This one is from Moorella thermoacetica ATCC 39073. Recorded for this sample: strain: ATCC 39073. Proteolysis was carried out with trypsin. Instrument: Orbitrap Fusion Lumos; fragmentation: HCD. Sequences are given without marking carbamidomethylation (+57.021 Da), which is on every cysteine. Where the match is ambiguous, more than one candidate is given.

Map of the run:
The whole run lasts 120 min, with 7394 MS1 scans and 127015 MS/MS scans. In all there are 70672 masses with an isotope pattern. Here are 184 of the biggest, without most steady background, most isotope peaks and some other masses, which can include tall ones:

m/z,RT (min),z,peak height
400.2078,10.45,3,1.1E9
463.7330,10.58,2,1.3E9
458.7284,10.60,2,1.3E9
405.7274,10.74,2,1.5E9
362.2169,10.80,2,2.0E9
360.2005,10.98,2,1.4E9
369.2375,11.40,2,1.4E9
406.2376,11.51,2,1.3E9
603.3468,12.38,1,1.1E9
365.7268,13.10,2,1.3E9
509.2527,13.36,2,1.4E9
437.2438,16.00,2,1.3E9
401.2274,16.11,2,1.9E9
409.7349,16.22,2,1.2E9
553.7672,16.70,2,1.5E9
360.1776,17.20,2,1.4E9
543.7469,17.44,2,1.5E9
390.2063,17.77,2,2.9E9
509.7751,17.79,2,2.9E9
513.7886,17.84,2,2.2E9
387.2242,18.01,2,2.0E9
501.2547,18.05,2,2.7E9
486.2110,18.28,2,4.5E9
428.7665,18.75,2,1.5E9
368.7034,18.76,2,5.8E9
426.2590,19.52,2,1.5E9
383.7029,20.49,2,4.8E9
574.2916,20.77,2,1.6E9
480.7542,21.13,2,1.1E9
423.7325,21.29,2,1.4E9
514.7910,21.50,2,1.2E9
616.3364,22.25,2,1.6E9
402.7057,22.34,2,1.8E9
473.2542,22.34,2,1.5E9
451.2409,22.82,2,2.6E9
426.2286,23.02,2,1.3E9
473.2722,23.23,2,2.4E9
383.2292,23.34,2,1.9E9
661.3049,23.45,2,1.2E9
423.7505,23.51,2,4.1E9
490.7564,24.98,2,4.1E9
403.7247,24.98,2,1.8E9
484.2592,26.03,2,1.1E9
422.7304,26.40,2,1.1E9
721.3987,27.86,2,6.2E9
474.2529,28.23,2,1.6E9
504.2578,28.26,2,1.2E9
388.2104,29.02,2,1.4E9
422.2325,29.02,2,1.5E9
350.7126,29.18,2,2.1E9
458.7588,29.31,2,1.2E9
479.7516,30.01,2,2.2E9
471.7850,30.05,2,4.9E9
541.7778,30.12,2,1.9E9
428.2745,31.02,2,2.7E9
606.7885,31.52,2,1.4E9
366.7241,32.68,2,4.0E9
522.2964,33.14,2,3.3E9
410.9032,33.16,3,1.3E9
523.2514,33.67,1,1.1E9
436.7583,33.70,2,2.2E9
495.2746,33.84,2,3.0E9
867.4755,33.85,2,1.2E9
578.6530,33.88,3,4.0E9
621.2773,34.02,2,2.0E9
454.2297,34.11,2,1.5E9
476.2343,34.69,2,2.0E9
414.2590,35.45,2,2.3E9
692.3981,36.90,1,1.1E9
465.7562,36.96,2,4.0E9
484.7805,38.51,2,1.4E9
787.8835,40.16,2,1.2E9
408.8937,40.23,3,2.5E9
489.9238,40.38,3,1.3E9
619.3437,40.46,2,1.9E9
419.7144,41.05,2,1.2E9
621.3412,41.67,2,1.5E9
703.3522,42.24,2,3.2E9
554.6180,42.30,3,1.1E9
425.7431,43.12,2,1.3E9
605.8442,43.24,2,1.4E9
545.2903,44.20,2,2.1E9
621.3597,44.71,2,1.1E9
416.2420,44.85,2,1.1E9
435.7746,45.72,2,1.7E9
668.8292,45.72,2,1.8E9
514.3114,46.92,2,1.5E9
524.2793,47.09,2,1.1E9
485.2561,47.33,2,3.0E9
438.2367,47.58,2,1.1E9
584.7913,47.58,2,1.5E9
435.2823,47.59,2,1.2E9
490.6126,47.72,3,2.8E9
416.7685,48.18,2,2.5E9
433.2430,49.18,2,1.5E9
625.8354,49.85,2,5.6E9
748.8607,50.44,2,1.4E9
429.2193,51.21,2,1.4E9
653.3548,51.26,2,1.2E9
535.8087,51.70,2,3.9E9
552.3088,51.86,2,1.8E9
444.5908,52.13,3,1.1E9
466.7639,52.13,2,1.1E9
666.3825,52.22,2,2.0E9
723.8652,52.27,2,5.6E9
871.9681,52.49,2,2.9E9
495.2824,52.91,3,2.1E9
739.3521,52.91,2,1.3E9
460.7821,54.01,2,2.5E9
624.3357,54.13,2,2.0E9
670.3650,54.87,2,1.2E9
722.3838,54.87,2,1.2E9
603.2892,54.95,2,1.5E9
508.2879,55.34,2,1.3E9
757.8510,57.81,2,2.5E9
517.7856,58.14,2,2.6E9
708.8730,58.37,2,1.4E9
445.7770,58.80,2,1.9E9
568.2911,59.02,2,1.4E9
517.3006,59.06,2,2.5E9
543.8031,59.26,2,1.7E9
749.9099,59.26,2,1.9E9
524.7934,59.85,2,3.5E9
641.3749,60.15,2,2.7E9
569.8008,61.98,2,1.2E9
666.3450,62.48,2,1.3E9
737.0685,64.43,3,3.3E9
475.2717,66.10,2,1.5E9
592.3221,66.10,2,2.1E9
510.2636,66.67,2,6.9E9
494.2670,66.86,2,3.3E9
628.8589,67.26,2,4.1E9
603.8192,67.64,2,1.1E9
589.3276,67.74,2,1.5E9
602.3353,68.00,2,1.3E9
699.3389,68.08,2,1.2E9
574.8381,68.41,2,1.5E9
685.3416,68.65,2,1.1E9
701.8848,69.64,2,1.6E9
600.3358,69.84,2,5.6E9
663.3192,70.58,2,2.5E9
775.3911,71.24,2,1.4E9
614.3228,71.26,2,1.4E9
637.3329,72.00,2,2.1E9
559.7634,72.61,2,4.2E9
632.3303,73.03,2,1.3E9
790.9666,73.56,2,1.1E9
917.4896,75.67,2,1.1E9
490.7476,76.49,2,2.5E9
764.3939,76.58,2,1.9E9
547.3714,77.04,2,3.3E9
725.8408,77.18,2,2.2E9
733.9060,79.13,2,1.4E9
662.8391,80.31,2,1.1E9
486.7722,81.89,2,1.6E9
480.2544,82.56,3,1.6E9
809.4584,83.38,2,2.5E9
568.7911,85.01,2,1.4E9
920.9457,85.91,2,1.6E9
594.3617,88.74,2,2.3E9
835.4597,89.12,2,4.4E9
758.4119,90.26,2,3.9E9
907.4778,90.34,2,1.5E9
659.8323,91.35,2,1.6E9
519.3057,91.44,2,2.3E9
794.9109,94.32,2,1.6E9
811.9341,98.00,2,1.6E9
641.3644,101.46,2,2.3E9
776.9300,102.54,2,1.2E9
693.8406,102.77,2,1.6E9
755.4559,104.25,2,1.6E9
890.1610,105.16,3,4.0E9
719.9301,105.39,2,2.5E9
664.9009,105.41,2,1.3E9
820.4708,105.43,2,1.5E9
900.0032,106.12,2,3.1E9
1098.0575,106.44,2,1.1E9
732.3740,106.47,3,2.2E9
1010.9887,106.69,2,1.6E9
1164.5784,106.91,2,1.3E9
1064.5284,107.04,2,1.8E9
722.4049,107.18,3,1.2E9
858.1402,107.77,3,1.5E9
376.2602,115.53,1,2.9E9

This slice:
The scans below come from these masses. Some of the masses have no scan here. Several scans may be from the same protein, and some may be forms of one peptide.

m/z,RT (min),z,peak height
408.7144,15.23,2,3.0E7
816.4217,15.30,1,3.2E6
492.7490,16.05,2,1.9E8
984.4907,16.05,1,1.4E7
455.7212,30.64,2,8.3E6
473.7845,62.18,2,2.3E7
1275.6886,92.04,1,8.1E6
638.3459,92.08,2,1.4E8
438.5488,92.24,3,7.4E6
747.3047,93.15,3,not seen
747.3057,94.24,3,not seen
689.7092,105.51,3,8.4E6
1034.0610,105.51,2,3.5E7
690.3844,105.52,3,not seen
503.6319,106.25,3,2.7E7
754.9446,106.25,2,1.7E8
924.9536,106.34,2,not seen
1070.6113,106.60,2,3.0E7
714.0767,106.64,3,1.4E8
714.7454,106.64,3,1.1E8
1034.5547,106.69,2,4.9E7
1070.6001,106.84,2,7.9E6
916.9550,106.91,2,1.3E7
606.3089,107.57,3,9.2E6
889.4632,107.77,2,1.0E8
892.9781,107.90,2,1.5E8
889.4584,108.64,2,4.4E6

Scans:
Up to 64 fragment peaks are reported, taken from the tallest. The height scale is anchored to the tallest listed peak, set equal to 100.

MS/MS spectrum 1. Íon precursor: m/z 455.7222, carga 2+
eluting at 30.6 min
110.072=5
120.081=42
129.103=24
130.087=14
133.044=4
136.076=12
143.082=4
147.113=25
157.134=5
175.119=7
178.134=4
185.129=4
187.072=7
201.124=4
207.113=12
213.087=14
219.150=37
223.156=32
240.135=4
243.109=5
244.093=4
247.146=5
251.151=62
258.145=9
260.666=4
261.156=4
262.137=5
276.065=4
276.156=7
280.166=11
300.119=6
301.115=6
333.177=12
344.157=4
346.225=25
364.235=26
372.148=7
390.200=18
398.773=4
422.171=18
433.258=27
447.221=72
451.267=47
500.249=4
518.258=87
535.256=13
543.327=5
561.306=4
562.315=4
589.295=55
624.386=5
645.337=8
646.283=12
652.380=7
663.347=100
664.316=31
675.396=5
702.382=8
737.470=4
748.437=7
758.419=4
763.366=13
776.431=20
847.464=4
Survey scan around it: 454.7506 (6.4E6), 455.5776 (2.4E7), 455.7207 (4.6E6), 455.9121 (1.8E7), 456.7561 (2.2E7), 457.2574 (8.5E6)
Top candidate: FVELCDK (confidence 99%)
Matched peaks: F immonium at 120.08, a2+ at 219.15, y1+ at 147.11, y1-H2O+ at 129.10, y3+ at 422.17, y1-NH3+ at 130.09, y6+ at 763.37, y4+ at 535.26, y5-H2O+ at 646.28, b2+ at 247.15, C(cam) immonium at 133.04

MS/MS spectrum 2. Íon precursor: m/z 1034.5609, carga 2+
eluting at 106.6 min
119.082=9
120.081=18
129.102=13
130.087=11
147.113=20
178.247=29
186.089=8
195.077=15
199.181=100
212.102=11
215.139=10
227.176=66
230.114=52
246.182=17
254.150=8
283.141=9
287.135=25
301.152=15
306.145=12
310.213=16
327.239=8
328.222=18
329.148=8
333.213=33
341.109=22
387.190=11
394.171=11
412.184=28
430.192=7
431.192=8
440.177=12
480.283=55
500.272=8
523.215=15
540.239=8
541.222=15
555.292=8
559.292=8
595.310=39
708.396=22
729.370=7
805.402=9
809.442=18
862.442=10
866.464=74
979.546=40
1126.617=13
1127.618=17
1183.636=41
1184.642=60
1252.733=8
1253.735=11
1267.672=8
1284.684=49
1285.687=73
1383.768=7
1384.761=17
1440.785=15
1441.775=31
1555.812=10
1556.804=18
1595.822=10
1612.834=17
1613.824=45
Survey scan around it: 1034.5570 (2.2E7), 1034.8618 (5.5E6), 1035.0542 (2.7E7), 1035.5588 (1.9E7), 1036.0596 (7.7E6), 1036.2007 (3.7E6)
Top candidate: LITQGN[+0.9840]GVTGFLGTLDFSVK (confidence 85%) or LITQGNGVTGFLGTLDFSVK with an M+1 precursor (confidence 5%)
Matched peaks, assuming the first: a2+ at 199.18, y8+ at 866.46, y12+ M+1 at 1285.69, b2+ at 227.18, b12-H2O+ at 1184.64, y4+ at 480.28, int(TQ) at 230.11, y12+ at 1284.68, y11+ at 1183.64, y9+ at 979.55, y5+ at 595.31, y3+ at 333.21, int(TQG) at 287.14, y6+ at 708.40, y1+ at 147.11, F immonium at 120.08, y7+ at 809.44, y15+ M+1 at 1556.80, b3+ at 328.22, y2+ at 246.18, y16+ at 1612.83, y10+ M+1 at 1127.62, b3-H2O+ at 310.21, y14+ at 1440.79, y1-H2O+ at 129.10, y10+ at 1126.62, int(TGF) at 306.15, int(TQ-H2O) at 212.10, int(GTLD) at 387.19, y1-NH3+ at 130.09, y17-NH3++ at 862.44, int(IT) at 215.14, y15+ at 1555.81, y12-NH3+ at 1267.67, int(GN[+0.9840]GV) at 329.15, int(QG) at 186.09, y13+ at 1383.77

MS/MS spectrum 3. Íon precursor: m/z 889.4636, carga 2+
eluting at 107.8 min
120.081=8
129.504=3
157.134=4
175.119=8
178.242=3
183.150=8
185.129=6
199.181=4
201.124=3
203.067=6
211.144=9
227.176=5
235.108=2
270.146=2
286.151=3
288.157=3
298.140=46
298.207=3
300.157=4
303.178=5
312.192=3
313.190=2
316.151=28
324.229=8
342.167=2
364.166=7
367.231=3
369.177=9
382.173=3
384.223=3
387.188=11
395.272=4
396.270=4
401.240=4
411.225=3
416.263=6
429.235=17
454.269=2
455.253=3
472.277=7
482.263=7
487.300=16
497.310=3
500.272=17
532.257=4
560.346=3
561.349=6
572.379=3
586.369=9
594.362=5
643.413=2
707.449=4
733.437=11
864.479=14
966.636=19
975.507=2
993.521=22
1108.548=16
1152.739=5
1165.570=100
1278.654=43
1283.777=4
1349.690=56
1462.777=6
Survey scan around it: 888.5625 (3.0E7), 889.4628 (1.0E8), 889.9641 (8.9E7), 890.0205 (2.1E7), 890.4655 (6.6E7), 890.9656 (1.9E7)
Top candidate: DSLIAIGDEMFVALQR (confidence 99%)
Matched peaks: y10+ at 1165.57, y12+ at 1349.69, b3-H2O+ at 298.14, y11+ at 1278.65, b3+ at 316.15, y8+ at 993.52, b5+ at 500.27, b4+ at 429.24, y4+ at 487.30, y9+ at 1108.55, y7+ at 864.48, y6+ at 733.44, y5+ at 586.37, y1+ at 175.12, F immonium at 120.08, b5-H2O+ at 482.26, a5+ at 472.28, y3+ at 416.26, y13+ at 1462.78, int(IA) at 185.13, b2+ at 203.07, y2+ at 303.18, int(LI) at 227.18, int(IA-CO) at 157.13, a4+ at 401.24, int(LI-CO) at 199.18, b4-H2O+ at 411.23, int(SL) at 201.12, y2-NH3+ at 286.15, a3+ at 288.16, y8-H2O+ at 975.51, int(ALQ) at 313.19
Another precursor seems to contribute: FSFLMSVPIIAGAALLK [z=2] - b2+ at 235.11, y6+ at 572.38, y7+ at 643.41, y10+ at 966.64, y12+ at 1152.74, y13+ at 1283.78

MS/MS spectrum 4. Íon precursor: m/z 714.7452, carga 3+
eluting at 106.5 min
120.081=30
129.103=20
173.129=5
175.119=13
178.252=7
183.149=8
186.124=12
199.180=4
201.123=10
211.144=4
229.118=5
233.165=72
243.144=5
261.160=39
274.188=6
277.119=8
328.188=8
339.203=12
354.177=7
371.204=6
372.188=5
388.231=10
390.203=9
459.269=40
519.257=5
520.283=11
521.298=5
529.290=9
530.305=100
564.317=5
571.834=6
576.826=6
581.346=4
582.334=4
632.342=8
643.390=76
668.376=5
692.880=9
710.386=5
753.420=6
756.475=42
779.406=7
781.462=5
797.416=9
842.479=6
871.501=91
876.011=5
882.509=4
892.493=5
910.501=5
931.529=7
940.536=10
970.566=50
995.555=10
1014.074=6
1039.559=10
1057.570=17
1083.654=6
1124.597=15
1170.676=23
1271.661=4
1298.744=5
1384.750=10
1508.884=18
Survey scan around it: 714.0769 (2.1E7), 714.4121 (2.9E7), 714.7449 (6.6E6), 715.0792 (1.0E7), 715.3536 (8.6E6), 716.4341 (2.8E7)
Top candidate: IFEGGKPIQSLVDLIAANVR with an M+2 precursor (confidence 99%)
Matched peaks: y5+ at 530.31, y8+ at 871.50, y6+ at 643.39, a2+ at 233.17, y9+ at 970.57, y7+ at 756.48, y4+ at 459.27, b2+ at 261.16, F immonium at 120.08, y11+ at 1170.68, y14+ at 1508.88, b10+ at 1057.57, y1+ at 175.12, int(PIQ) at 339.20, int(GK) at 186.12, b10-H2O++ at 520.28, b13+ at 1384.75, int(SL) at 201.12, y3+ at 388.23, y18++ at 940.54, b10-H2O+ at 1039.56, b10++ at 529.29, b3+ at 390.20, b13++ at 692.88, int(PI-CO) at 183.15, int(LVD) at 328.19, int(FE) at 277.12, b6+ at 632.34, y18-H2O++ at 931.53, y10+ at 1083.65, y2+ at 274.19, b8+ at 842.48, y19++ at 1014.07, y3-NH3+ at 371.20, b11-H2O++ at 576.83, y12+ at 1298.74, int(DL) at 229.12, int(SL-CO) at 173.13, y17++ at 876.01, int(EGGK) at 372.19, int(GGK) at 243.14, int(PI) at 211.14

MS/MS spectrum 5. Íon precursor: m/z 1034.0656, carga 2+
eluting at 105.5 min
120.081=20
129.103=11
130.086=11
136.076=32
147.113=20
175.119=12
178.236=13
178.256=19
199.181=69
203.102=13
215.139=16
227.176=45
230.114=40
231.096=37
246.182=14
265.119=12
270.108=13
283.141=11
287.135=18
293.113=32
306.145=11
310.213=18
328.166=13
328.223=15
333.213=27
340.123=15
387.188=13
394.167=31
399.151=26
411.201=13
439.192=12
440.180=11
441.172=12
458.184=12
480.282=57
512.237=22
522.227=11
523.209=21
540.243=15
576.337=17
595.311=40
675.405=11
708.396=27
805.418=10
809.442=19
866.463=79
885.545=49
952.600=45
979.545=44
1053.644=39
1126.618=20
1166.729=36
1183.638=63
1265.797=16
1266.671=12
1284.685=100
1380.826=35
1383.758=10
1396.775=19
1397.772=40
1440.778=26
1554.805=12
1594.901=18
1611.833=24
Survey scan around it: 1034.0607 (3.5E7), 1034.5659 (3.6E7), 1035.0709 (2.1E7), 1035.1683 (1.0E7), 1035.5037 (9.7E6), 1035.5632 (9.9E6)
Against scan 2, this peptide measures about 0.99 Da lighter. The peaks in common include that scan's y7+, y8+, y9+, y10+, y11+, y12+, y13+ and y14+. Shifted by that mass: that scan's y15+ to 1554.81, y16+ to 1611.83.
Top candidate: LITQGNGVTGFLGTLDFSVK (confidence 99%)
Matched peaks: y12+ at 1284.69, y8+ at 866.46, a2+ at 199.18, y11+ at 1183.64, y4+ at 480.28, b2+ at 227.18, y9+ at 979.55, int(TQ) at 230.11, y5+ at 595.31, y3+ at 333.21, y6+ at 708.40, y14+ at 1440.78, y16+ at 1611.83, y10+ at 1126.62, F immonium at 120.08, y1+ at 147.11, y7+ at 809.44, b3-H2O+ at 310.21, int(TQG) at 287.14, int(IT) at 215.14, b3+ at 328.22, y2+ at 246.18, int(GTLD) at 387.19, y12-H2O+ at 1266.67, y15+ at 1554.81, y1-NH3+ at 130.09, int(TGF) at 306.15, y1-H2O+ at 129.10, y13+ at 1383.76

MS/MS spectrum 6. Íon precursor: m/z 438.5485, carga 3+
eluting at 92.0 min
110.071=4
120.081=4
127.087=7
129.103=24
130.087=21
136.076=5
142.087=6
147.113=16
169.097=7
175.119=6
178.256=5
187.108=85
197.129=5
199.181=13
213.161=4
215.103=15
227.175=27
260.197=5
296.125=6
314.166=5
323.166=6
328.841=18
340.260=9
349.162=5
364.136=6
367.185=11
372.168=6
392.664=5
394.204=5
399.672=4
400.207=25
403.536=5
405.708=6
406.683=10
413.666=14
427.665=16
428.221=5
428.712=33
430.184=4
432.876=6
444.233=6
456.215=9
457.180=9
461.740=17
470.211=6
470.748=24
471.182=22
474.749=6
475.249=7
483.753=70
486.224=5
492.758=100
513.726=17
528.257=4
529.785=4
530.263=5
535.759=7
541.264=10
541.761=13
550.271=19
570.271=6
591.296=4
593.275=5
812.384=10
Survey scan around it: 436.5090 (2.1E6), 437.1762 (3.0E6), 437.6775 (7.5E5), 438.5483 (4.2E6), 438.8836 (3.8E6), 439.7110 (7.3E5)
Top candidate: DVDPFTVEIIK with a calcium ion in place of two protons (+37.947 Da) (unlocalised) (confidence 90%)
Matched peaks: y8++ at 492.76, a2+ at 187.11, y8-H2O++ at 483.75, int(II) at 227.18, y10+++ at 400.21, y1-H2O+ at 129.10, y1-NH3+ at 130.09, y9++ at 550.27, y8+++ at 328.84, y1+ at 147.11, b2+ at 215.10, y9-NH3++ at 541.76, int(II-CO) at 199.18, y9+++ at 367.19, y9-H2O++ at 541.26, parent-NH3+++ at 432.88, y7++ at 444.23, y2+ at 260.20, y10-NH3++ at 591.30, F immonium at 120.08

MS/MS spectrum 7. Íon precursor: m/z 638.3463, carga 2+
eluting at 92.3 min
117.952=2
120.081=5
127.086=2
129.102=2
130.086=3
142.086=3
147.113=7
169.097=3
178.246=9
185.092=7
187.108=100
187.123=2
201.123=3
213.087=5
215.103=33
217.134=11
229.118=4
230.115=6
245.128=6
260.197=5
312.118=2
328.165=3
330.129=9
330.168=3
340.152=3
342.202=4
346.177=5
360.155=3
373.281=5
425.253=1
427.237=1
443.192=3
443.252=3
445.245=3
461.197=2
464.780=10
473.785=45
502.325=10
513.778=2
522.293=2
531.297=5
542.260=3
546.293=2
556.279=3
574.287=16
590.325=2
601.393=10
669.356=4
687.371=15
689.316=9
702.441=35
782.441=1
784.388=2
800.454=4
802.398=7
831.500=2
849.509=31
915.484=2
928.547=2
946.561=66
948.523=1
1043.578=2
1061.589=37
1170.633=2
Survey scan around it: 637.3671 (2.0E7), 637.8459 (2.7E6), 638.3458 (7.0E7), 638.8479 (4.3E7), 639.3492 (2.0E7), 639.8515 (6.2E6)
Compared with scan 6, this peptide measures about 37.95 Da lighter. Recurring here: scan 6's b2+, y1+ and y2+. Moved by the same mass, divided by the ion's charge: that scan's y8++ to 473.79, y9++ to 531.30.
Top candidate: DVDPFTVEIIK (confidence 99%)
Matched peaks: a2+ at 187.11, y8+ at 946.56, y8++ at 473.79, y9+ at 1061.59, y6+ at 702.44, b2+ at 215.10, y7+ at 849.51, int(PFTVE) at 574.29, int(PFTVEI) at 687.37, int(PF-CO) at 217.13, y5+ at 601.39, y8-H2O++ at 464.78, y4+ at 502.33, b3+ at 330.13, y1+ at 147.11, int(DP-CO) at 185.09, int(PF) at 245.13, y3+ at 373.28, int(PFT) at 346.18, F immonium at 120.08, y2+ at 260.20, y9++ at 531.30, int(DP) at 213.09, int(VEI) at 342.20, int(VE) at 229.12, int(DPF) at 360.16, y1-NH3+ at 130.09, int(TVEI) at 443.25, int(TVE) at 330.17, int(TV) at 201.12, int(PFT-H2O) at 328.17, int(PFTV) at 445.25, y7-H2O+ at 831.50, b3-H2O+ at 312.12, y1-H2O+ at 129.10, y8-H2O+ at 928.55, y9-H2O+ at 1043.58, y9-H2O++ at 522.29

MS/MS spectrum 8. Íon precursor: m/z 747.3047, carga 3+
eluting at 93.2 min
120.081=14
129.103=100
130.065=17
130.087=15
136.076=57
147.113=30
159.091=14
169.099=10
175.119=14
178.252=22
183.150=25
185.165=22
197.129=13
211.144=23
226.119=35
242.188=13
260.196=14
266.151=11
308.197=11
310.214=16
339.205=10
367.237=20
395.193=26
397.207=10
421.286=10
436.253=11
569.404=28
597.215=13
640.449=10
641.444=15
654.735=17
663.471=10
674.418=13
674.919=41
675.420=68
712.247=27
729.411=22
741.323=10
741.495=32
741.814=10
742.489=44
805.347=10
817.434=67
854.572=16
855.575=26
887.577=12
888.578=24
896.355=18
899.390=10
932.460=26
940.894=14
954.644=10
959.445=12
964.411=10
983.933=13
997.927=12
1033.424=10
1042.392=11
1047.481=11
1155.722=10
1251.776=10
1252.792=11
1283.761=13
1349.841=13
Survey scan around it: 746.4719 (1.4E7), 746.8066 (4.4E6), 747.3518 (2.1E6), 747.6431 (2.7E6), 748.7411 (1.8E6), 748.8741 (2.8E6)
Top candidate: GVYEAEDYIDDDGLGNGPFR with a calcium ion in place of two protons (+37.947 Da) (unlocalised) (confidence 40%)
Matched peaks: a2+ at 129.10, y8+ at 817.43, Y immonium at 136.08, y9+ at 932.46, y16++ at 896.36, F immonium at 120.08, y1+ at 175.12, y10+ at 1047.48, y18-H2O++ at 1033.42

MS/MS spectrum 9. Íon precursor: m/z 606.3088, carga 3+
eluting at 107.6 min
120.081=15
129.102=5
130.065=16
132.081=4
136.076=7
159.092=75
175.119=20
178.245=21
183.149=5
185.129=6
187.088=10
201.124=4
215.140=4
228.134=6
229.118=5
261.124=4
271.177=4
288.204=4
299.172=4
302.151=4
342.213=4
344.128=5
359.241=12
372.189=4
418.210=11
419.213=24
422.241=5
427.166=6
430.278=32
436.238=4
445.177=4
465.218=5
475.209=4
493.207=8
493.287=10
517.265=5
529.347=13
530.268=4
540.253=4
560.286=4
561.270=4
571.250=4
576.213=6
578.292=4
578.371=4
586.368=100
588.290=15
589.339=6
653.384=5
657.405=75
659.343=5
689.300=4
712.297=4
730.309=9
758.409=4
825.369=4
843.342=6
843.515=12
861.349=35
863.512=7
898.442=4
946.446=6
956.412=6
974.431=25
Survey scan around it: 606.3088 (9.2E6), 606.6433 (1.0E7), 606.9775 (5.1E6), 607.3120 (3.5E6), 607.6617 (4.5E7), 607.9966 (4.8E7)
Top candidate: MPDMTLGDLWAGVAALR (confidence 95%)
Matched peaks: y6+ at 586.37, W immonium at 159.09, y7+ at 657.41, b8+ at 861.35, y4+ at 430.28, b9+ at 974.43, y1+ at 175.12, y5+ at 529.35, y3+ at 359.24, int(AL) at 185.13, b5+ at 576.21, int(AGV) at 228.13, b8-H2O+ at 843.34, b3+ at 344.13, int(DL) at 229.12, int(TL) at 215.14, int(AGVA) at 299.17, int(PDMT) at 445.18, y2+ at 288.20, y3-NH3+ at 342.21, b6+ at 689.30, y2-NH3+ at 271.18, int(DL-CO) at 201.12

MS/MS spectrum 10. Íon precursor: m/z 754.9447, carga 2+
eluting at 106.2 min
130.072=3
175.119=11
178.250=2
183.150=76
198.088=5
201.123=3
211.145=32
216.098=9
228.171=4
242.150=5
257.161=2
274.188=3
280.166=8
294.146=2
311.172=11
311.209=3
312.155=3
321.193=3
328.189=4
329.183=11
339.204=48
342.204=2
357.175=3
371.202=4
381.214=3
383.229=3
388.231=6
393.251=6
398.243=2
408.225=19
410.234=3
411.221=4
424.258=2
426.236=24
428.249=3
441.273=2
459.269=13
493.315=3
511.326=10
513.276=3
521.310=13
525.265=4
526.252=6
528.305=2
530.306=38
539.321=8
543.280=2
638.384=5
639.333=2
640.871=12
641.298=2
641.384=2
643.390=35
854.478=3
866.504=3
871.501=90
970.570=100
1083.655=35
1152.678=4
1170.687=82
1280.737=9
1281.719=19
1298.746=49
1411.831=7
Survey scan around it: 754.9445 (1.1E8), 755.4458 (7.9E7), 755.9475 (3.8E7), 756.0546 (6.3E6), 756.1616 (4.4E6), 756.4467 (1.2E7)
Top candidate: PIQSLVDLIAANVR (confidence 99%)
Matched peaks: y9+ at 970.57, y8+ at 871.50, y11+ at 1170.69, a2+ at 183.15, y12+ at 1298.75, b3+ at 339.20, y5+ at 530.31, y10+ at 1083.66, y6+ at 643.39, b2+ at 211.15, b4+ at 426.24, b4-H2O+ at 408.23, y12-NH3+ at 1281.72, b5-H2O+ at 521.31, y4+ at 459.27, y12-H2O++ at 640.87, int(IQS-H2O) at 311.17, y1+ at 175.12, int(IQS) at 329.18, a5+ at 511.33, y12-H2O+ at 1280.74, int(QS) at 216.10, b5+ at 539.32, y13+ at 1411.83, y3+ at 388.23, int(IQ) at 242.15, int(QS-H2O) at 198.09, b6+ at 638.38, int(LVD) at 328.19, y11-H2O+ at 1152.68, y3-NH3+ at 371.20, y2+ at 274.19, b3-H2O+ at 321.19, y5-NH3+ at 513.28, a3+ at 311.21, int(QSLV) at 428.25, int(SL) at 201.12, y8-NH3+ at 854.48, b8+ at 866.50, a4+ at 398.24, int(LVDL) at 441.27, y2-NH3+ at 257.16, int(DLI) at 342.20

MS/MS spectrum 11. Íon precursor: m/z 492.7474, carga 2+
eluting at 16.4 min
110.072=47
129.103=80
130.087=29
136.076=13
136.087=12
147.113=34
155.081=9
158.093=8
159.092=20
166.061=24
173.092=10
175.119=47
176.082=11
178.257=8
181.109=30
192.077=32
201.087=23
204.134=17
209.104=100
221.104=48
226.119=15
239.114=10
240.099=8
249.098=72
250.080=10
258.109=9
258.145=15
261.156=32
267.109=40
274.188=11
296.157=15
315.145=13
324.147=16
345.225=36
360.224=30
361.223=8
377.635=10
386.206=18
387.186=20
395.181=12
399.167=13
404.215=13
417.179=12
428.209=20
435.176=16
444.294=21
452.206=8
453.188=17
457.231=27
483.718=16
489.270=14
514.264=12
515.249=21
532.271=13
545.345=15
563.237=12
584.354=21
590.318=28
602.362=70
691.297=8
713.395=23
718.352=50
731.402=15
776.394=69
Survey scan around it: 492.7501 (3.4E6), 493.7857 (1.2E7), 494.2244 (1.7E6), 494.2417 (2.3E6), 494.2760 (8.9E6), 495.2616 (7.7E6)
Top candidate: AHWTEVGGK (confidence 99%)
Matched peaks: b2+ at 209.10, y1-H2O+ at 129.10, y7+ at 776.39, H immonium at 110.07, y1+ at 147.11, y3+ at 261.16, y4+ at 360.22, a2+ at 181.11, y1-NH3+ at 130.09, y6+ at 590.32, y8++ at 457.23, int(TEVG) at 387.19, W immonium at 159.09, y2+ at 204.13, y5+ at 489.27, int(WTE-H2O) at 399.17, b3+ at 395.18, int(WTE) at 417.18

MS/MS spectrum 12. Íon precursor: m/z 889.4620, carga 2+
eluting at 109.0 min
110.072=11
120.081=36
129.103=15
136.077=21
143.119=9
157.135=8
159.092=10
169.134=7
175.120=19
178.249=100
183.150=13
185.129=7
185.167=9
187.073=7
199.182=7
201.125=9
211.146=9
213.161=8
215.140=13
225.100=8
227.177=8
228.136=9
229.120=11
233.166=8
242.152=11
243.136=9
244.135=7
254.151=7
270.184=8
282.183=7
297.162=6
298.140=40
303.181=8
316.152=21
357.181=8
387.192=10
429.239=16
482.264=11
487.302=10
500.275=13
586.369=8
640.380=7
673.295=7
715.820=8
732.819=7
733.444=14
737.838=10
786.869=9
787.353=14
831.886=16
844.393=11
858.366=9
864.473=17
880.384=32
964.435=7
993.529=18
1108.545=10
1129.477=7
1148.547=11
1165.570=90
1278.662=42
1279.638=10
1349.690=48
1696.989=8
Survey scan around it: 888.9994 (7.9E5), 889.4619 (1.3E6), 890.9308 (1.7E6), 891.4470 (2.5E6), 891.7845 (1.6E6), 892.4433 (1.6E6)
The same precursor as scan 3. Recurring here: scan 3's y5+, y6+, y7+, y8+, y9+, y10+, y11+ and y12+.
Top candidate: DSLIAIGDEMFVALQR (confidence 99%)
Matched peaks: y10+ at 1165.57, y12+ at 1349.69, y11+ at 1278.66, b3-H2O+ at 298.14, F immonium at 120.08, b3+ at 316.15, y1+ at 175.12, y8+ at 993.53, y7+ at 864.47, b4+ at 429.24, y6+ at 733.44, b5+ at 500.28, int(LQ) at 242.15, b5-H2O+ at 482.26, y10-NH3+ at 1148.55, y9+ at 1108.55, y4+ at 487.30, int(SL) at 201.13, int(IA-CO) at 157.14, int(AIGD) at 357.18, y2+ at 303.18, int(LI) at 227.18, y5+ at 586.37, int(IA) at 185.13, int(LI-CO) at 199.18

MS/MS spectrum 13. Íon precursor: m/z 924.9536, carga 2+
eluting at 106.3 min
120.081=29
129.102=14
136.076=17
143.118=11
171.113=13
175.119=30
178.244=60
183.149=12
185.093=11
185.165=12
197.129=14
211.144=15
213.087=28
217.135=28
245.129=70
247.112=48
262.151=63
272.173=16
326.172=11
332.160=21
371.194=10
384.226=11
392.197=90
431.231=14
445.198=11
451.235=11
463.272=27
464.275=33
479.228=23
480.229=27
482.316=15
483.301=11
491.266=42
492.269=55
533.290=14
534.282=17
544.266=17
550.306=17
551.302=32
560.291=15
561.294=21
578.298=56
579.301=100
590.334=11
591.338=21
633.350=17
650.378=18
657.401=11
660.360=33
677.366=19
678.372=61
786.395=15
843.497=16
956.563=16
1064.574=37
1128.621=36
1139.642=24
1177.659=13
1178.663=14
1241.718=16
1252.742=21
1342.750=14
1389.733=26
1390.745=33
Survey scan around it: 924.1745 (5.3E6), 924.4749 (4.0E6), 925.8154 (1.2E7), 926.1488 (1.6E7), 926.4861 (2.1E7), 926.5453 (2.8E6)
Top candidate: M[+15.9949]PDM[+15.9949]TLGDLWAGVAALR (confidence 90%)
Matched peaks: y11+ at 1128.62, y1+ at 175.12, y9+ at 956.56, y8+ at 843.50, y12+ at 1241.72, y13+ at 1342.75, y7+ at 657.40

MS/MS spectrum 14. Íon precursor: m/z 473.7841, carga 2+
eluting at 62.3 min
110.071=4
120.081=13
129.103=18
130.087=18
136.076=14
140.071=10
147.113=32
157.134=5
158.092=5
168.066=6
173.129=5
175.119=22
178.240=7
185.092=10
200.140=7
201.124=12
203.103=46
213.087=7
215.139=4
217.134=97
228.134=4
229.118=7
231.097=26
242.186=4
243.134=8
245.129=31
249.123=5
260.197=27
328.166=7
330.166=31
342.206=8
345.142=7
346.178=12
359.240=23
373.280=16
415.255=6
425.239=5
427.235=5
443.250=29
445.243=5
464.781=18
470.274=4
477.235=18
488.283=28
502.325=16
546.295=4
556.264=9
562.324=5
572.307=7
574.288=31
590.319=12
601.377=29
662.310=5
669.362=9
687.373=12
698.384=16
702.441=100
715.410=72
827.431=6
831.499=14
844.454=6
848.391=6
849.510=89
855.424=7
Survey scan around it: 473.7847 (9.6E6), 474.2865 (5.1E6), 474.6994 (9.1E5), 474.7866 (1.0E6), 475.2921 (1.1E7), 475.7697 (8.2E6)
Relative to scan 7, this peptide measures about 329.12 Da lighter. Shared peaks include that scan's y1+, y2+, y3+, y4+, y6+ and y7+.
Top candidate: PFTVEIIK (confidence 99%)
Matched peaks: y6+ at 702.44, a2+ at 217.13, y7+ at 849.51, y1+ at 147.11, b5+ at 574.29, b2+ at 245.13, int(TVE) at 330.17, int(TVEI) at 443.25, y2+ at 260.20, y1-H2O+ at 129.10, int(FTVE) at 477.24, y1-NH3+ at 130.09, parent-H2O++ at 464.78, y3+ at 373.28, y4+ at 502.33, y7-H2O+ at 831.50, F immonium at 120.08, b6+ at 687.37, int(TV) at 201.12, b3+ at 346.18, b6-H2O+ at 669.36, int(EI) at 243.13, int(VE) at 229.12, b3-H2O+ at 328.17, b4-H2O+ at 427.24, int(FT) at 249.12, int(TV-CO) at 173.13, b4+ at 445.24, int(EI-CO) at 215.14, y2-H2O+ at 242.19, a5+ at 546.30

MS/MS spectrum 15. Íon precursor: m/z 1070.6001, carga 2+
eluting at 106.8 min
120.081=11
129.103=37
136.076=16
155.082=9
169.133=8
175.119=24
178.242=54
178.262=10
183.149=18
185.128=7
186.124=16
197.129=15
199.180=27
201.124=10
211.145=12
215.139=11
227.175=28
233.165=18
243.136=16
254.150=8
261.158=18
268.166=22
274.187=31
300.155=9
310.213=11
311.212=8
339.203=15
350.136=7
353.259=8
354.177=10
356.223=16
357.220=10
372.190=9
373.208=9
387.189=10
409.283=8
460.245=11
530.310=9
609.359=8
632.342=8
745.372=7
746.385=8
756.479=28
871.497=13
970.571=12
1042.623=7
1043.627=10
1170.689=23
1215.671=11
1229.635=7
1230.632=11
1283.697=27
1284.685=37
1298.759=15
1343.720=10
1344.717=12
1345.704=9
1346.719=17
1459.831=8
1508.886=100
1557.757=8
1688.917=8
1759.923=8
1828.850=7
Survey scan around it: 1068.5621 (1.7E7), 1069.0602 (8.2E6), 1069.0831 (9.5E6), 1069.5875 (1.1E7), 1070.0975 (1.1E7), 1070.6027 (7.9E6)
Against scan 10, the neutral mass is about 631.31 Da heavier. The peaks in common include scan 10's y1+, y2+, y5+, y8+, y9+, y11+ and y12+.
Top candidate: IFEGGKPIQSLVDLIAANVR (confidence 90%)
Matched peaks: y14+ at 1508.89, y2+ at 274.19, y7+ at 756.48, y1+ at 175.12, y11+ at 1170.69, a2+ at 233.17, b2+ at 261.16, y12+ at 1298.76, int(PIQ) at 339.20, y8+ at 871.50, y9+ at 970.57, F immonium at 120.08, y5+ at 530.31, b3-H2O+ at 372.19, b6+ at 632.34

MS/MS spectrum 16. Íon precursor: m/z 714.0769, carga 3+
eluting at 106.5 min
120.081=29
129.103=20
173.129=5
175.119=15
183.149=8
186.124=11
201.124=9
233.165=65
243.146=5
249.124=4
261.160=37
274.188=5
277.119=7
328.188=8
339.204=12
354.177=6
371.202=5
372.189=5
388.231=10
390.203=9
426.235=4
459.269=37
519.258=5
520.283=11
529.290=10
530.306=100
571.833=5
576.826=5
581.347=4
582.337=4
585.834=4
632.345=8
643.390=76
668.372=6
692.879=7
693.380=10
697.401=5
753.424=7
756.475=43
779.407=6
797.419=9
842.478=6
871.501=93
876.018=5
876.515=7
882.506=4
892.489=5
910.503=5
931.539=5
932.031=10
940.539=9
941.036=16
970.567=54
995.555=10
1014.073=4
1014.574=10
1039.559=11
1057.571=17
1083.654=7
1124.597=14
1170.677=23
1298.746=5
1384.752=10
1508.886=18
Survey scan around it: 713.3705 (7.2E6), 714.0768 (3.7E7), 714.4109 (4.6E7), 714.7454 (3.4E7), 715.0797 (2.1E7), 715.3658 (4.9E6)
The same neutral mass as scan 15, in a different charge state and at about the same time. Recurring here: that scan's y2+, y5+, y7+, y8+, y9+, y11+, y12+ and y14+.
Top candidate: IFEGGKPIQSLVDLIAANVR (confidence 99%)
Matched peaks: y5+ at 530.31, y8+ at 871.50, y6+ at 643.39, a2+ at 233.17, y9+ at 970.57, y7+ at 756.48, b2+ at 261.16, y4+ at 459.27, F immonium at 120.08, y11+ at 1170.68, y14+ at 1508.89, b10+ at 1057.57, y18++ M+1 at 941.04, y1+ at 175.12, int(PIQ) at 339.20, int(GK) at 186.12, b10-H2O++ at 520.28, b10-H2O+ at 1039.56, y3+ at 388.23, y18-NH3++ at 932.03, b13+ at 1384.75, b10++ at 529.29, b13++ M+1 at 693.38, y18++ at 940.54, int(SL) at 201.12, b3+ at 390.20, int(LVD) at 328.19, b6+ at 632.35, int(FE) at 277.12, b13++ at 692.88, y10+ at 1083.65, y17++ M+1 at 876.52, b8+ at 842.48, int(GGK) at 243.15, y12+ at 1298.75, y3-NH3+ at 371.20, y2+ at 274.19, b3-H2O+ at 372.19, y18-H2O++ at 931.54, int(SL-CO) at 173.13, b11-H2O++ at 576.83, y17++ at 876.02, int(FE-CO) at 249.12, y19++ at 1014.07, int(PIQS) at 426.24, b11++ at 585.83

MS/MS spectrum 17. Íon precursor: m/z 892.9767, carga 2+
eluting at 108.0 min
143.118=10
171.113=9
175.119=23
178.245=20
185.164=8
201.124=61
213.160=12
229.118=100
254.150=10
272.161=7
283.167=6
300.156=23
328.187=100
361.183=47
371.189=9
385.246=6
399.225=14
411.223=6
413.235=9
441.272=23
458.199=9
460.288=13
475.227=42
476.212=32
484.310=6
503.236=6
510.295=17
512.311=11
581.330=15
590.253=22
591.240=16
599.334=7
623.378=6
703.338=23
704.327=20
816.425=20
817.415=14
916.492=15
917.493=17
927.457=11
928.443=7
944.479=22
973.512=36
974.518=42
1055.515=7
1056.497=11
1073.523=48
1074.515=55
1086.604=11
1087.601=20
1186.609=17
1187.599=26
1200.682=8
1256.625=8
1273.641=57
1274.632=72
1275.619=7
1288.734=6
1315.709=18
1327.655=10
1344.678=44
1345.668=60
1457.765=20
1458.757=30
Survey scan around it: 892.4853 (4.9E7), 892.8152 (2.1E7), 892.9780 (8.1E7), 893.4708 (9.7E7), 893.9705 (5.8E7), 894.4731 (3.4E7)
Top candidate: DLVLASIEQLLDNGER (confidence 99%)
Matched peaks: b2+ at 229.12, b3+ at 328.19, a2+ at 201.12, y11+ at 1273.64, y9+ at 1073.52, y3+ at 361.18, y12+ at 1344.68, y4+ at 475.23, y13+ M+1 at 1458.76, y6+ at 703.34, y1+ at 175.12, b4+ at 441.27, y5+ at 590.25, y8+ at 944.48, y13+ at 1457.77, y7+ at 816.43, y10+ at 1186.61, b6-H2O+ at 581.33, int(LV) at 213.16, y9-NH3+ at 1056.50, y8-NH3+ at 927.46, b5+ at 512.31, int(LAS-H2O) at 254.15, y12-NH3+ at 1327.66, y4-NH3+ at 458.20, int(LV-CO) at 185.16, int(LAS) at 272.16, y9-H2O+ at 1055.52, int(LASI) at 385.25, a5+ at 484.31
Another precursor seems to contribute: GLEAVDLLGPLMDAITR [z=2] - b2+ at 171.11, b3+ at 300.16, y4+ at 460.29, y8+ at 916.49, y9+ at 973.51, y10+ at 1086.60

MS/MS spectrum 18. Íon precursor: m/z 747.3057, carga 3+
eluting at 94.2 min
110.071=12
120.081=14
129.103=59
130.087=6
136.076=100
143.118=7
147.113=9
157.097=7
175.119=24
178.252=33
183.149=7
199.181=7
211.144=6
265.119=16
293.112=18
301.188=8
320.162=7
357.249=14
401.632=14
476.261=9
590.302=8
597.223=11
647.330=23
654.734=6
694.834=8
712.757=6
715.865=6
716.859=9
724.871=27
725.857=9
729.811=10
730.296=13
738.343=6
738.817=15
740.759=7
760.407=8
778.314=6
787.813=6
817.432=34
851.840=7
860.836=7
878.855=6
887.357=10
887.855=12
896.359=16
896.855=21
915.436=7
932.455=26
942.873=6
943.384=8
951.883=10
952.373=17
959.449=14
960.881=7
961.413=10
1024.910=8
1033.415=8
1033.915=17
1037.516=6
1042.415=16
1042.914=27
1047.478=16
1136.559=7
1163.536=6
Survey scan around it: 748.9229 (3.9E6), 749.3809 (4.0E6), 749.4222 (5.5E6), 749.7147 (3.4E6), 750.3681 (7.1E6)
Top candidate: GVYEAEDYIDDDGLGNGPFR with a calcium ion in place of two protons (+37.947 Da) (unlocalised) (confidence 90%)
Matched peaks: Y immonium at 136.08, a2+ at 129.10, y8+ at 817.43, y18++ M+1 at 1042.91, y9+ at 932.46, y1+ at 175.12, y6+ at 647.33, y16++ M+1 at 896.86, int(YE) at 293.11, y17-NH3++ at 952.37, y18-NH3++ at 1033.92, y10+ at 1047.48, y18++ at 1042.42, int(YE-CO) at 265.12, y16++ at 896.36, F immonium at 120.08, y16-NH3++ at 887.86, y16-H2O++ at 887.36, y17-H2O++ at 951.88, y4+ at 476.26, y5+ at 590.30, y18-H2O++ at 1033.42, y7+ at 760.41, y15++ at 860.84, y15-H2O++ at 851.84, y9-NH3+ at 915.44, y17++ at 960.88, b3+ at 320.16, b2+ at 157.10, y14-NH3++ at 787.81

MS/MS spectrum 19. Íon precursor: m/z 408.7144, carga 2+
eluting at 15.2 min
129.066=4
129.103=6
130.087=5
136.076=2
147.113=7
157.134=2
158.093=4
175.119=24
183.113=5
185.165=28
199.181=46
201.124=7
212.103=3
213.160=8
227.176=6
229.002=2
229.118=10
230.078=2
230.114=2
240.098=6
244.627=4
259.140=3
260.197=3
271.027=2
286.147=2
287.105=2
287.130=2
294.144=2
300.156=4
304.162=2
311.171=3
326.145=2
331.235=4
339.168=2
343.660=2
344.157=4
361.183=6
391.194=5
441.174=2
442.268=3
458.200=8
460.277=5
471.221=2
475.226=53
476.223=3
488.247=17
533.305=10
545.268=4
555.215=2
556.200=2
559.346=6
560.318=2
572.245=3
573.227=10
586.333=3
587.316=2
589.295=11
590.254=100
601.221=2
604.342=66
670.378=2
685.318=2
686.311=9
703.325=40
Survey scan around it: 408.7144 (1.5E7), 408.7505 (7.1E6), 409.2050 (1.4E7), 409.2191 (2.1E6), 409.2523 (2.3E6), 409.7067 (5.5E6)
Against scan 17, this peptide measures about 968.52 Da lighter. Shared peaks include that scan's y1+, y3+, y4+ and y5+.
Top candidate: LLDNGER (confidence 99%)
Matched peaks: y5+ at 590.25, y4+ at 475.23, a2+ at 199.18, y1+ at 175.12, int(LD) at 229.12, y5-NH3+ at 573.23, y6-NH3+ at 686.31, y4-NH3+ at 458.20, int(LD-CO) at 201.12, b2+ at 227.18, y3+ at 361.18, y1-NH3+ at 158.09, y3-NH3+ at 344.16, y5-H2O+ at 572.25, y2+ at 304.16, int(DN) at 230.08, y6-NH3++ at 343.66

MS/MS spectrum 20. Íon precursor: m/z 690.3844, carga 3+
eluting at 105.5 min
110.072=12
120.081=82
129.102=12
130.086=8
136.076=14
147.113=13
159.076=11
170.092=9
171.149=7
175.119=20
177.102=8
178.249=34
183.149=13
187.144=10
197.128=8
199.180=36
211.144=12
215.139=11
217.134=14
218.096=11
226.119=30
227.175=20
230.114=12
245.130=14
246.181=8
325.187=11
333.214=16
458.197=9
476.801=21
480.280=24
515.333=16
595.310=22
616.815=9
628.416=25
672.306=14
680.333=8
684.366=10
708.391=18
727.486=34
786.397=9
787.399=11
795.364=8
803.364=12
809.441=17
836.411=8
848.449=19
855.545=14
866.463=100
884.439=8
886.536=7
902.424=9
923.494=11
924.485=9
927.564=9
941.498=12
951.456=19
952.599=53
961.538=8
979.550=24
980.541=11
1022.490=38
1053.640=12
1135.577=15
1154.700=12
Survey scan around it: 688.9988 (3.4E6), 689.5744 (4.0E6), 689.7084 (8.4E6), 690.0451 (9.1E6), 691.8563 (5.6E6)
Top candidate: LITQGNGVTGFLGTLDFSVK with an M+2 precursor (confidence 90%)
Matched peaks: y8+ at 866.46, F immonium at 120.08, a2+ at 199.18, y4+ at 480.28, y9+ at 979.55, y5+ at 595.31, b2+ at 227.18, y8-H2O+ at 848.45, y6+ at 708.39, y7+ at 809.44, y3+ at 333.21, y1+ at 147.11, y1-H2O+ at 129.10, int(TQ) at 230.11, b10+ at 941.50, b10-H2O+ at 923.49, int(TG) at 159.08, int(IT) at 215.14, b7+ at 684.37, int(IT-CO) at 187.14, b10-NH3+ at 924.49, int(IT-H2O) at 197.13, y1-NH3+ at 130.09, y2+ at 246.18, y9-H2O+ at 961.54

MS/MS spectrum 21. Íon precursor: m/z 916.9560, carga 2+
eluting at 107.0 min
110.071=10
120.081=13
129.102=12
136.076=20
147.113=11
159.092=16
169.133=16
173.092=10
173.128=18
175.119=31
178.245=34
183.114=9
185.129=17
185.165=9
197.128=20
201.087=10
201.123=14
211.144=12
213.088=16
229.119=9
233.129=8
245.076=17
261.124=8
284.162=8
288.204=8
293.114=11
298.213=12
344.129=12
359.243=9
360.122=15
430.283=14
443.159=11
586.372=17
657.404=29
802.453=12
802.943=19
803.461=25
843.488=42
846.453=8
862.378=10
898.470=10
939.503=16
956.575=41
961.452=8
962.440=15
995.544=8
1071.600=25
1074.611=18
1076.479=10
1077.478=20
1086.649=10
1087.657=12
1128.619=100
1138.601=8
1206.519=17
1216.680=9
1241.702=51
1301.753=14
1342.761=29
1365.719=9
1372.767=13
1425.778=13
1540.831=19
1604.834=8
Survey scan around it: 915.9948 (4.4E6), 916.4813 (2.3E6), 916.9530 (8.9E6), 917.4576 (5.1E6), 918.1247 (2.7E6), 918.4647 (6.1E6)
Against scan 13, the neutral mass is about 16.00 Da lighter. Shared peaks include that scan's y1+, y7+, y8+, y9+, y11+, y12+ and y13+.
Top candidate: MPDM[+15.9949]TLGDLWAGVAALR (confidence 75%) or M[+15.9949]PDMTLGDLWAGVAALR (confidence 25%)
Matched peaks, assuming the first: y11+ at 1128.62, y12+ at 1241.70, y8+ at 843.49, y9+ at 956.58, y1+ at 175.12, y13+ at 1342.76, y7+ at 657.40, y10+ at 1071.60, y6+ at 586.37, W immonium at 159.09, int(PDM[+15.9949]) at 360.12, y4+ at 430.28, b3+ at 344.13, y3+ at 359.24, y2+ at 288.20, y15+ at 1604.83

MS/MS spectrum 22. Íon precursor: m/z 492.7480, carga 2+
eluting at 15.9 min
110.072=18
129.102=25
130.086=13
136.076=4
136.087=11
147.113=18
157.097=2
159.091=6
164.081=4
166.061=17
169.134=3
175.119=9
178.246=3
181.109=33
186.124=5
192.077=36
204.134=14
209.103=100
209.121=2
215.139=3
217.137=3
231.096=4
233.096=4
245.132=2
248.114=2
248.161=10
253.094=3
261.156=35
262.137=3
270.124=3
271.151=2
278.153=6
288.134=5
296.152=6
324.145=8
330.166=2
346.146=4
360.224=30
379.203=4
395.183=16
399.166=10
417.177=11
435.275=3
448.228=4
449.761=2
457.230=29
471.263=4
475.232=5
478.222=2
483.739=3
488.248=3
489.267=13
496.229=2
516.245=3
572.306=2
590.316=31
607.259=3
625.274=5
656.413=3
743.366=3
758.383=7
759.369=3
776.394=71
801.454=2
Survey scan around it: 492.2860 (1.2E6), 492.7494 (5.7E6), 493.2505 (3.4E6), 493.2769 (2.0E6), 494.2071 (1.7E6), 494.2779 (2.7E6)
Same precursor as scan 11 and at about the same time. The peaks in common include that scan's y1+, y2+, y3+, y4+, y5+, y6+, y7+ and y8++.
Top candidate: AHWTEVGGK (confidence 99%)
Matched peaks: b2+ at 209.10, y7+ at 776.39, y3+ at 261.16, a2+ at 181.11, y6+ at 590.32, y4+ at 360.22, y8++ at 457.23, y1-H2O+ at 129.10, H immonium at 110.07, y1+ at 147.11, b3+ at 395.18, y2+ at 204.13, y1-NH3+ at 130.09, y5+ at 489.27, int(WTE) at 417.18, int(WTE-H2O) at 399.17, int(HW) at 324.15, y7-H2O+ at 758.38, W immonium at 159.09, int(HW-CO) at 296.15, b5+ at 625.27, y2-H2O+ at 186.12, int(WT) at 288.13, y8-H2O++ at 448.23, int(TE) at 231.10, int(WT-H2O) at 270.12, y7-NH3+ at 759.37, b5-H2O+ at 607.26, int(WTEV) at 516.25, parent-H2O++ at 483.74, b4-H2O+ at 478.22, int(VG) at 157.10, int(TEV) at 330.17, y6-H2O+ at 572.31, b4+ at 496.23

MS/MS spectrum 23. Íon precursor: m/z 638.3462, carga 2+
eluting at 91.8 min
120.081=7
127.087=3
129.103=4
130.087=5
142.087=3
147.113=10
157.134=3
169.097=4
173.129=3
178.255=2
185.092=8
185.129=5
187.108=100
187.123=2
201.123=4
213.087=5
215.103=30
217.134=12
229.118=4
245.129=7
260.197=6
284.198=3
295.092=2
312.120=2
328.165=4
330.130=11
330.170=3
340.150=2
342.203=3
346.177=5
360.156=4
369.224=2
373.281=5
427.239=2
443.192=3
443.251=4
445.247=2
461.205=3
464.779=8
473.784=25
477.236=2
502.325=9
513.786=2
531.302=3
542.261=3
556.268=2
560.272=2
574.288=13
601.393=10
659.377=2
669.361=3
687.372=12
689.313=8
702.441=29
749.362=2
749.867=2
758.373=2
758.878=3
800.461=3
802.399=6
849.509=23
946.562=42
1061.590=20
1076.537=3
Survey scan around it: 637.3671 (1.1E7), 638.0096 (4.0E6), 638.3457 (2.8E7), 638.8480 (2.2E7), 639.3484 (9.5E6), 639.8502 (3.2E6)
Same precursor as scan 7 and at about the same time. Shared peaks include that scan's y4+, y5+, y6+, y7+, y8+, y8++, y9+ and y9++.
Top candidate: DVDPFTVEIIK (confidence 99%)
Matched peaks: a2+ at 187.11, y8+ at 946.56, b2+ at 215.10, y6+ at 702.44, y8++ at 473.78, y7+ at 849.51, y9+ at 1061.59, int(PFTVE) at 574.29, int(PF-CO) at 217.13, int(PFTVEI) at 687.37, b3+ at 330.13, y5+ at 601.39, y1+ at 147.11, y4+ at 502.33, int(DP-CO) at 185.09, y8-H2O++ at 464.78, F immonium at 120.08, int(PF) at 245.13, y2+ at 260.20, int(PFT) at 346.18, int(DP) at 213.09, y3+ at 373.28, y1-NH3+ at 130.09, y1-H2O+ at 129.10, int(TVEI) at 443.25, int(VE) at 229.12, int(PFT-H2O) at 328.17, int(TV) at 201.12, int(DPF) at 360.16, int(TV-CO) at 173.13, int(VEI) at 342.20, int(DPFT) at 461.21, y9++ at 531.30, int(PFTV) at 445.25, int(FTVE) at 477.24, b3-H2O+ at 312.12

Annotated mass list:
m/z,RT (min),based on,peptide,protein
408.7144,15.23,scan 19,LLDNGER,5-oxoprolinase (ATP-hydrolyzing) (Q2RH25)
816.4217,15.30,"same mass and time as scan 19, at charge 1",LLDNGER,5-oxoprolinase (ATP-hydrolyzing) (Q2RH25)
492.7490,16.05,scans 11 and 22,AHWTEVGGK,5-oxoprolinase (ATP-hydrolyzing) (Q2RH25)
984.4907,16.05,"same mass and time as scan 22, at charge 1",AHWTEVGGK,5-oxoprolinase (ATP-hydrolyzing) (Q2RH25)
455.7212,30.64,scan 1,FVELCDK,5-oxoprolinase (ATP-hydrolyzing) (Q2RH25)
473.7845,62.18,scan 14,PFTVEIIK,5-oxoprolinase (ATP-hydrolyzing) (Q2RH25)
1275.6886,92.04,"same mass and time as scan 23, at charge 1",DVDPFTVEIIK,5-oxoprolinase (ATP-hydrolyzing) (Q2RH25)
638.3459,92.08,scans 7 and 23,DVDPFTVEIIK,5-oxoprolinase (ATP-hydrolyzing) (Q2RH25)
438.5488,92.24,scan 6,DVDPFTVEIIK with a calcium ion in place of two protons (+37.947 Da); the site is not settled,5-oxoprolinase (ATP-hydrolyzing) (Q2RH25)
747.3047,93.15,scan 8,"GVYEAEDYIDDDGLGNGPFR, carrying a calcium ion in place of two protons (+37.947 Da) at an undetermined site (only a guess)","5-oxoprolinase (ATP-hydrolyzing) (Q2RH25), if the peptide is right"
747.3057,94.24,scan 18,"GVYEAEDYIDDDGLGNGPFR and a calcium ion in place of two protons (+37.947 Da), position not fixed by the fragments",5-oxoprolinase (ATP-hydrolyzing) (Q2RH25)
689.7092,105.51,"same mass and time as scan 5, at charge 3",LITQGNGVTGFLGTLDFSVK,5-oxoprolinase (ATP-hydrolyzing) (Q2RH25)
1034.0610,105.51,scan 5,LITQGNGVTGFLGTLDFSVK,5-oxoprolinase (ATP-hydrolyzing) (Q2RH25)
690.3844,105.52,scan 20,LITQGNGVTGFLGTLDFSVK with an M+2 precursor,5-oxoprolinase (ATP-hydrolyzing) (Q2RH25)
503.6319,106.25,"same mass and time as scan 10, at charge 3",PIQSLVDLIAANVR,5-oxoprolinase (ATP-hydrolyzing) (Q2RH25)
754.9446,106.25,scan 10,PIQSLVDLIAANVR,5-oxoprolinase (ATP-hydrolyzing) (Q2RH25)
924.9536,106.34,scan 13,M[+15.9949]PDM[+15.9949]TLGDLWAGVAALR,5-oxoprolinase (ATP-hydrolyzing) (Q2RH25)
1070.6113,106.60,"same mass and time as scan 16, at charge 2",IFEGGKPIQSLVDLIAANVR,5-oxoprolinase (ATP-hydrolyzing) (Q2RH25)
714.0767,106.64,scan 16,IFEGGKPIQSLVDLIAANVR,5-oxoprolinase (ATP-hydrolyzing) (Q2RH25)
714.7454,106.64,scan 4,IFEGGKPIQSLVDLIAANVR with an M+2 precursor,5-oxoprolinase (ATP-hydrolyzing) (Q2RH25)
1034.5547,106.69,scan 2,LITQGN[+0.9840]GVTGFLGTLDFSVK,5-oxoprolinase (ATP-hydrolyzing) (Q2RH25)
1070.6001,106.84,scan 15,IFEGGKPIQSLVDLIAANVR,5-oxoprolinase (ATP-hydrolyzing) (Q2RH25)
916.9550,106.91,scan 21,MPDM[+15.9949]TLGDLWAGVAALR (site uncertain),5-oxoprolinase (ATP-hydrolyzing) (Q2RH25)
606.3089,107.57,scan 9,MPDMTLGDLWAGVAALR,5-oxoprolinase (ATP-hydrolyzing) (Q2RH25)
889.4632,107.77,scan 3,DSLIAIGDEMFVALQR,5-oxoprolinase (ATP-hydrolyzing) (Q2RH25)
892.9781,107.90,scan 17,DLVLASIEQLLDNGER,5-oxoprolinase (ATP-hydrolyzing) (Q2RH25)
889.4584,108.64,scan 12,DSLIAIGDEMFVALQR,5-oxoprolinase (ATP-hydrolyzing) (Q2RH25)

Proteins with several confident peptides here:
- Scans 1, 2, 3, 4, 5, 6, 7, 9, 10, 11, 12, 13, 14, 15, 16, 17, 18, 19, 20, 21, 22 and 23: 12 peptides of 5-oxoprolinase (ATP-hydrolyzing) (Moth_1966, Q2RH25). These scans cover residues 12-38, 62-81, 135-143, 167-203, 209-215, 219-234 and 246-265 of its 589 residues. Scan 8 may belong here too.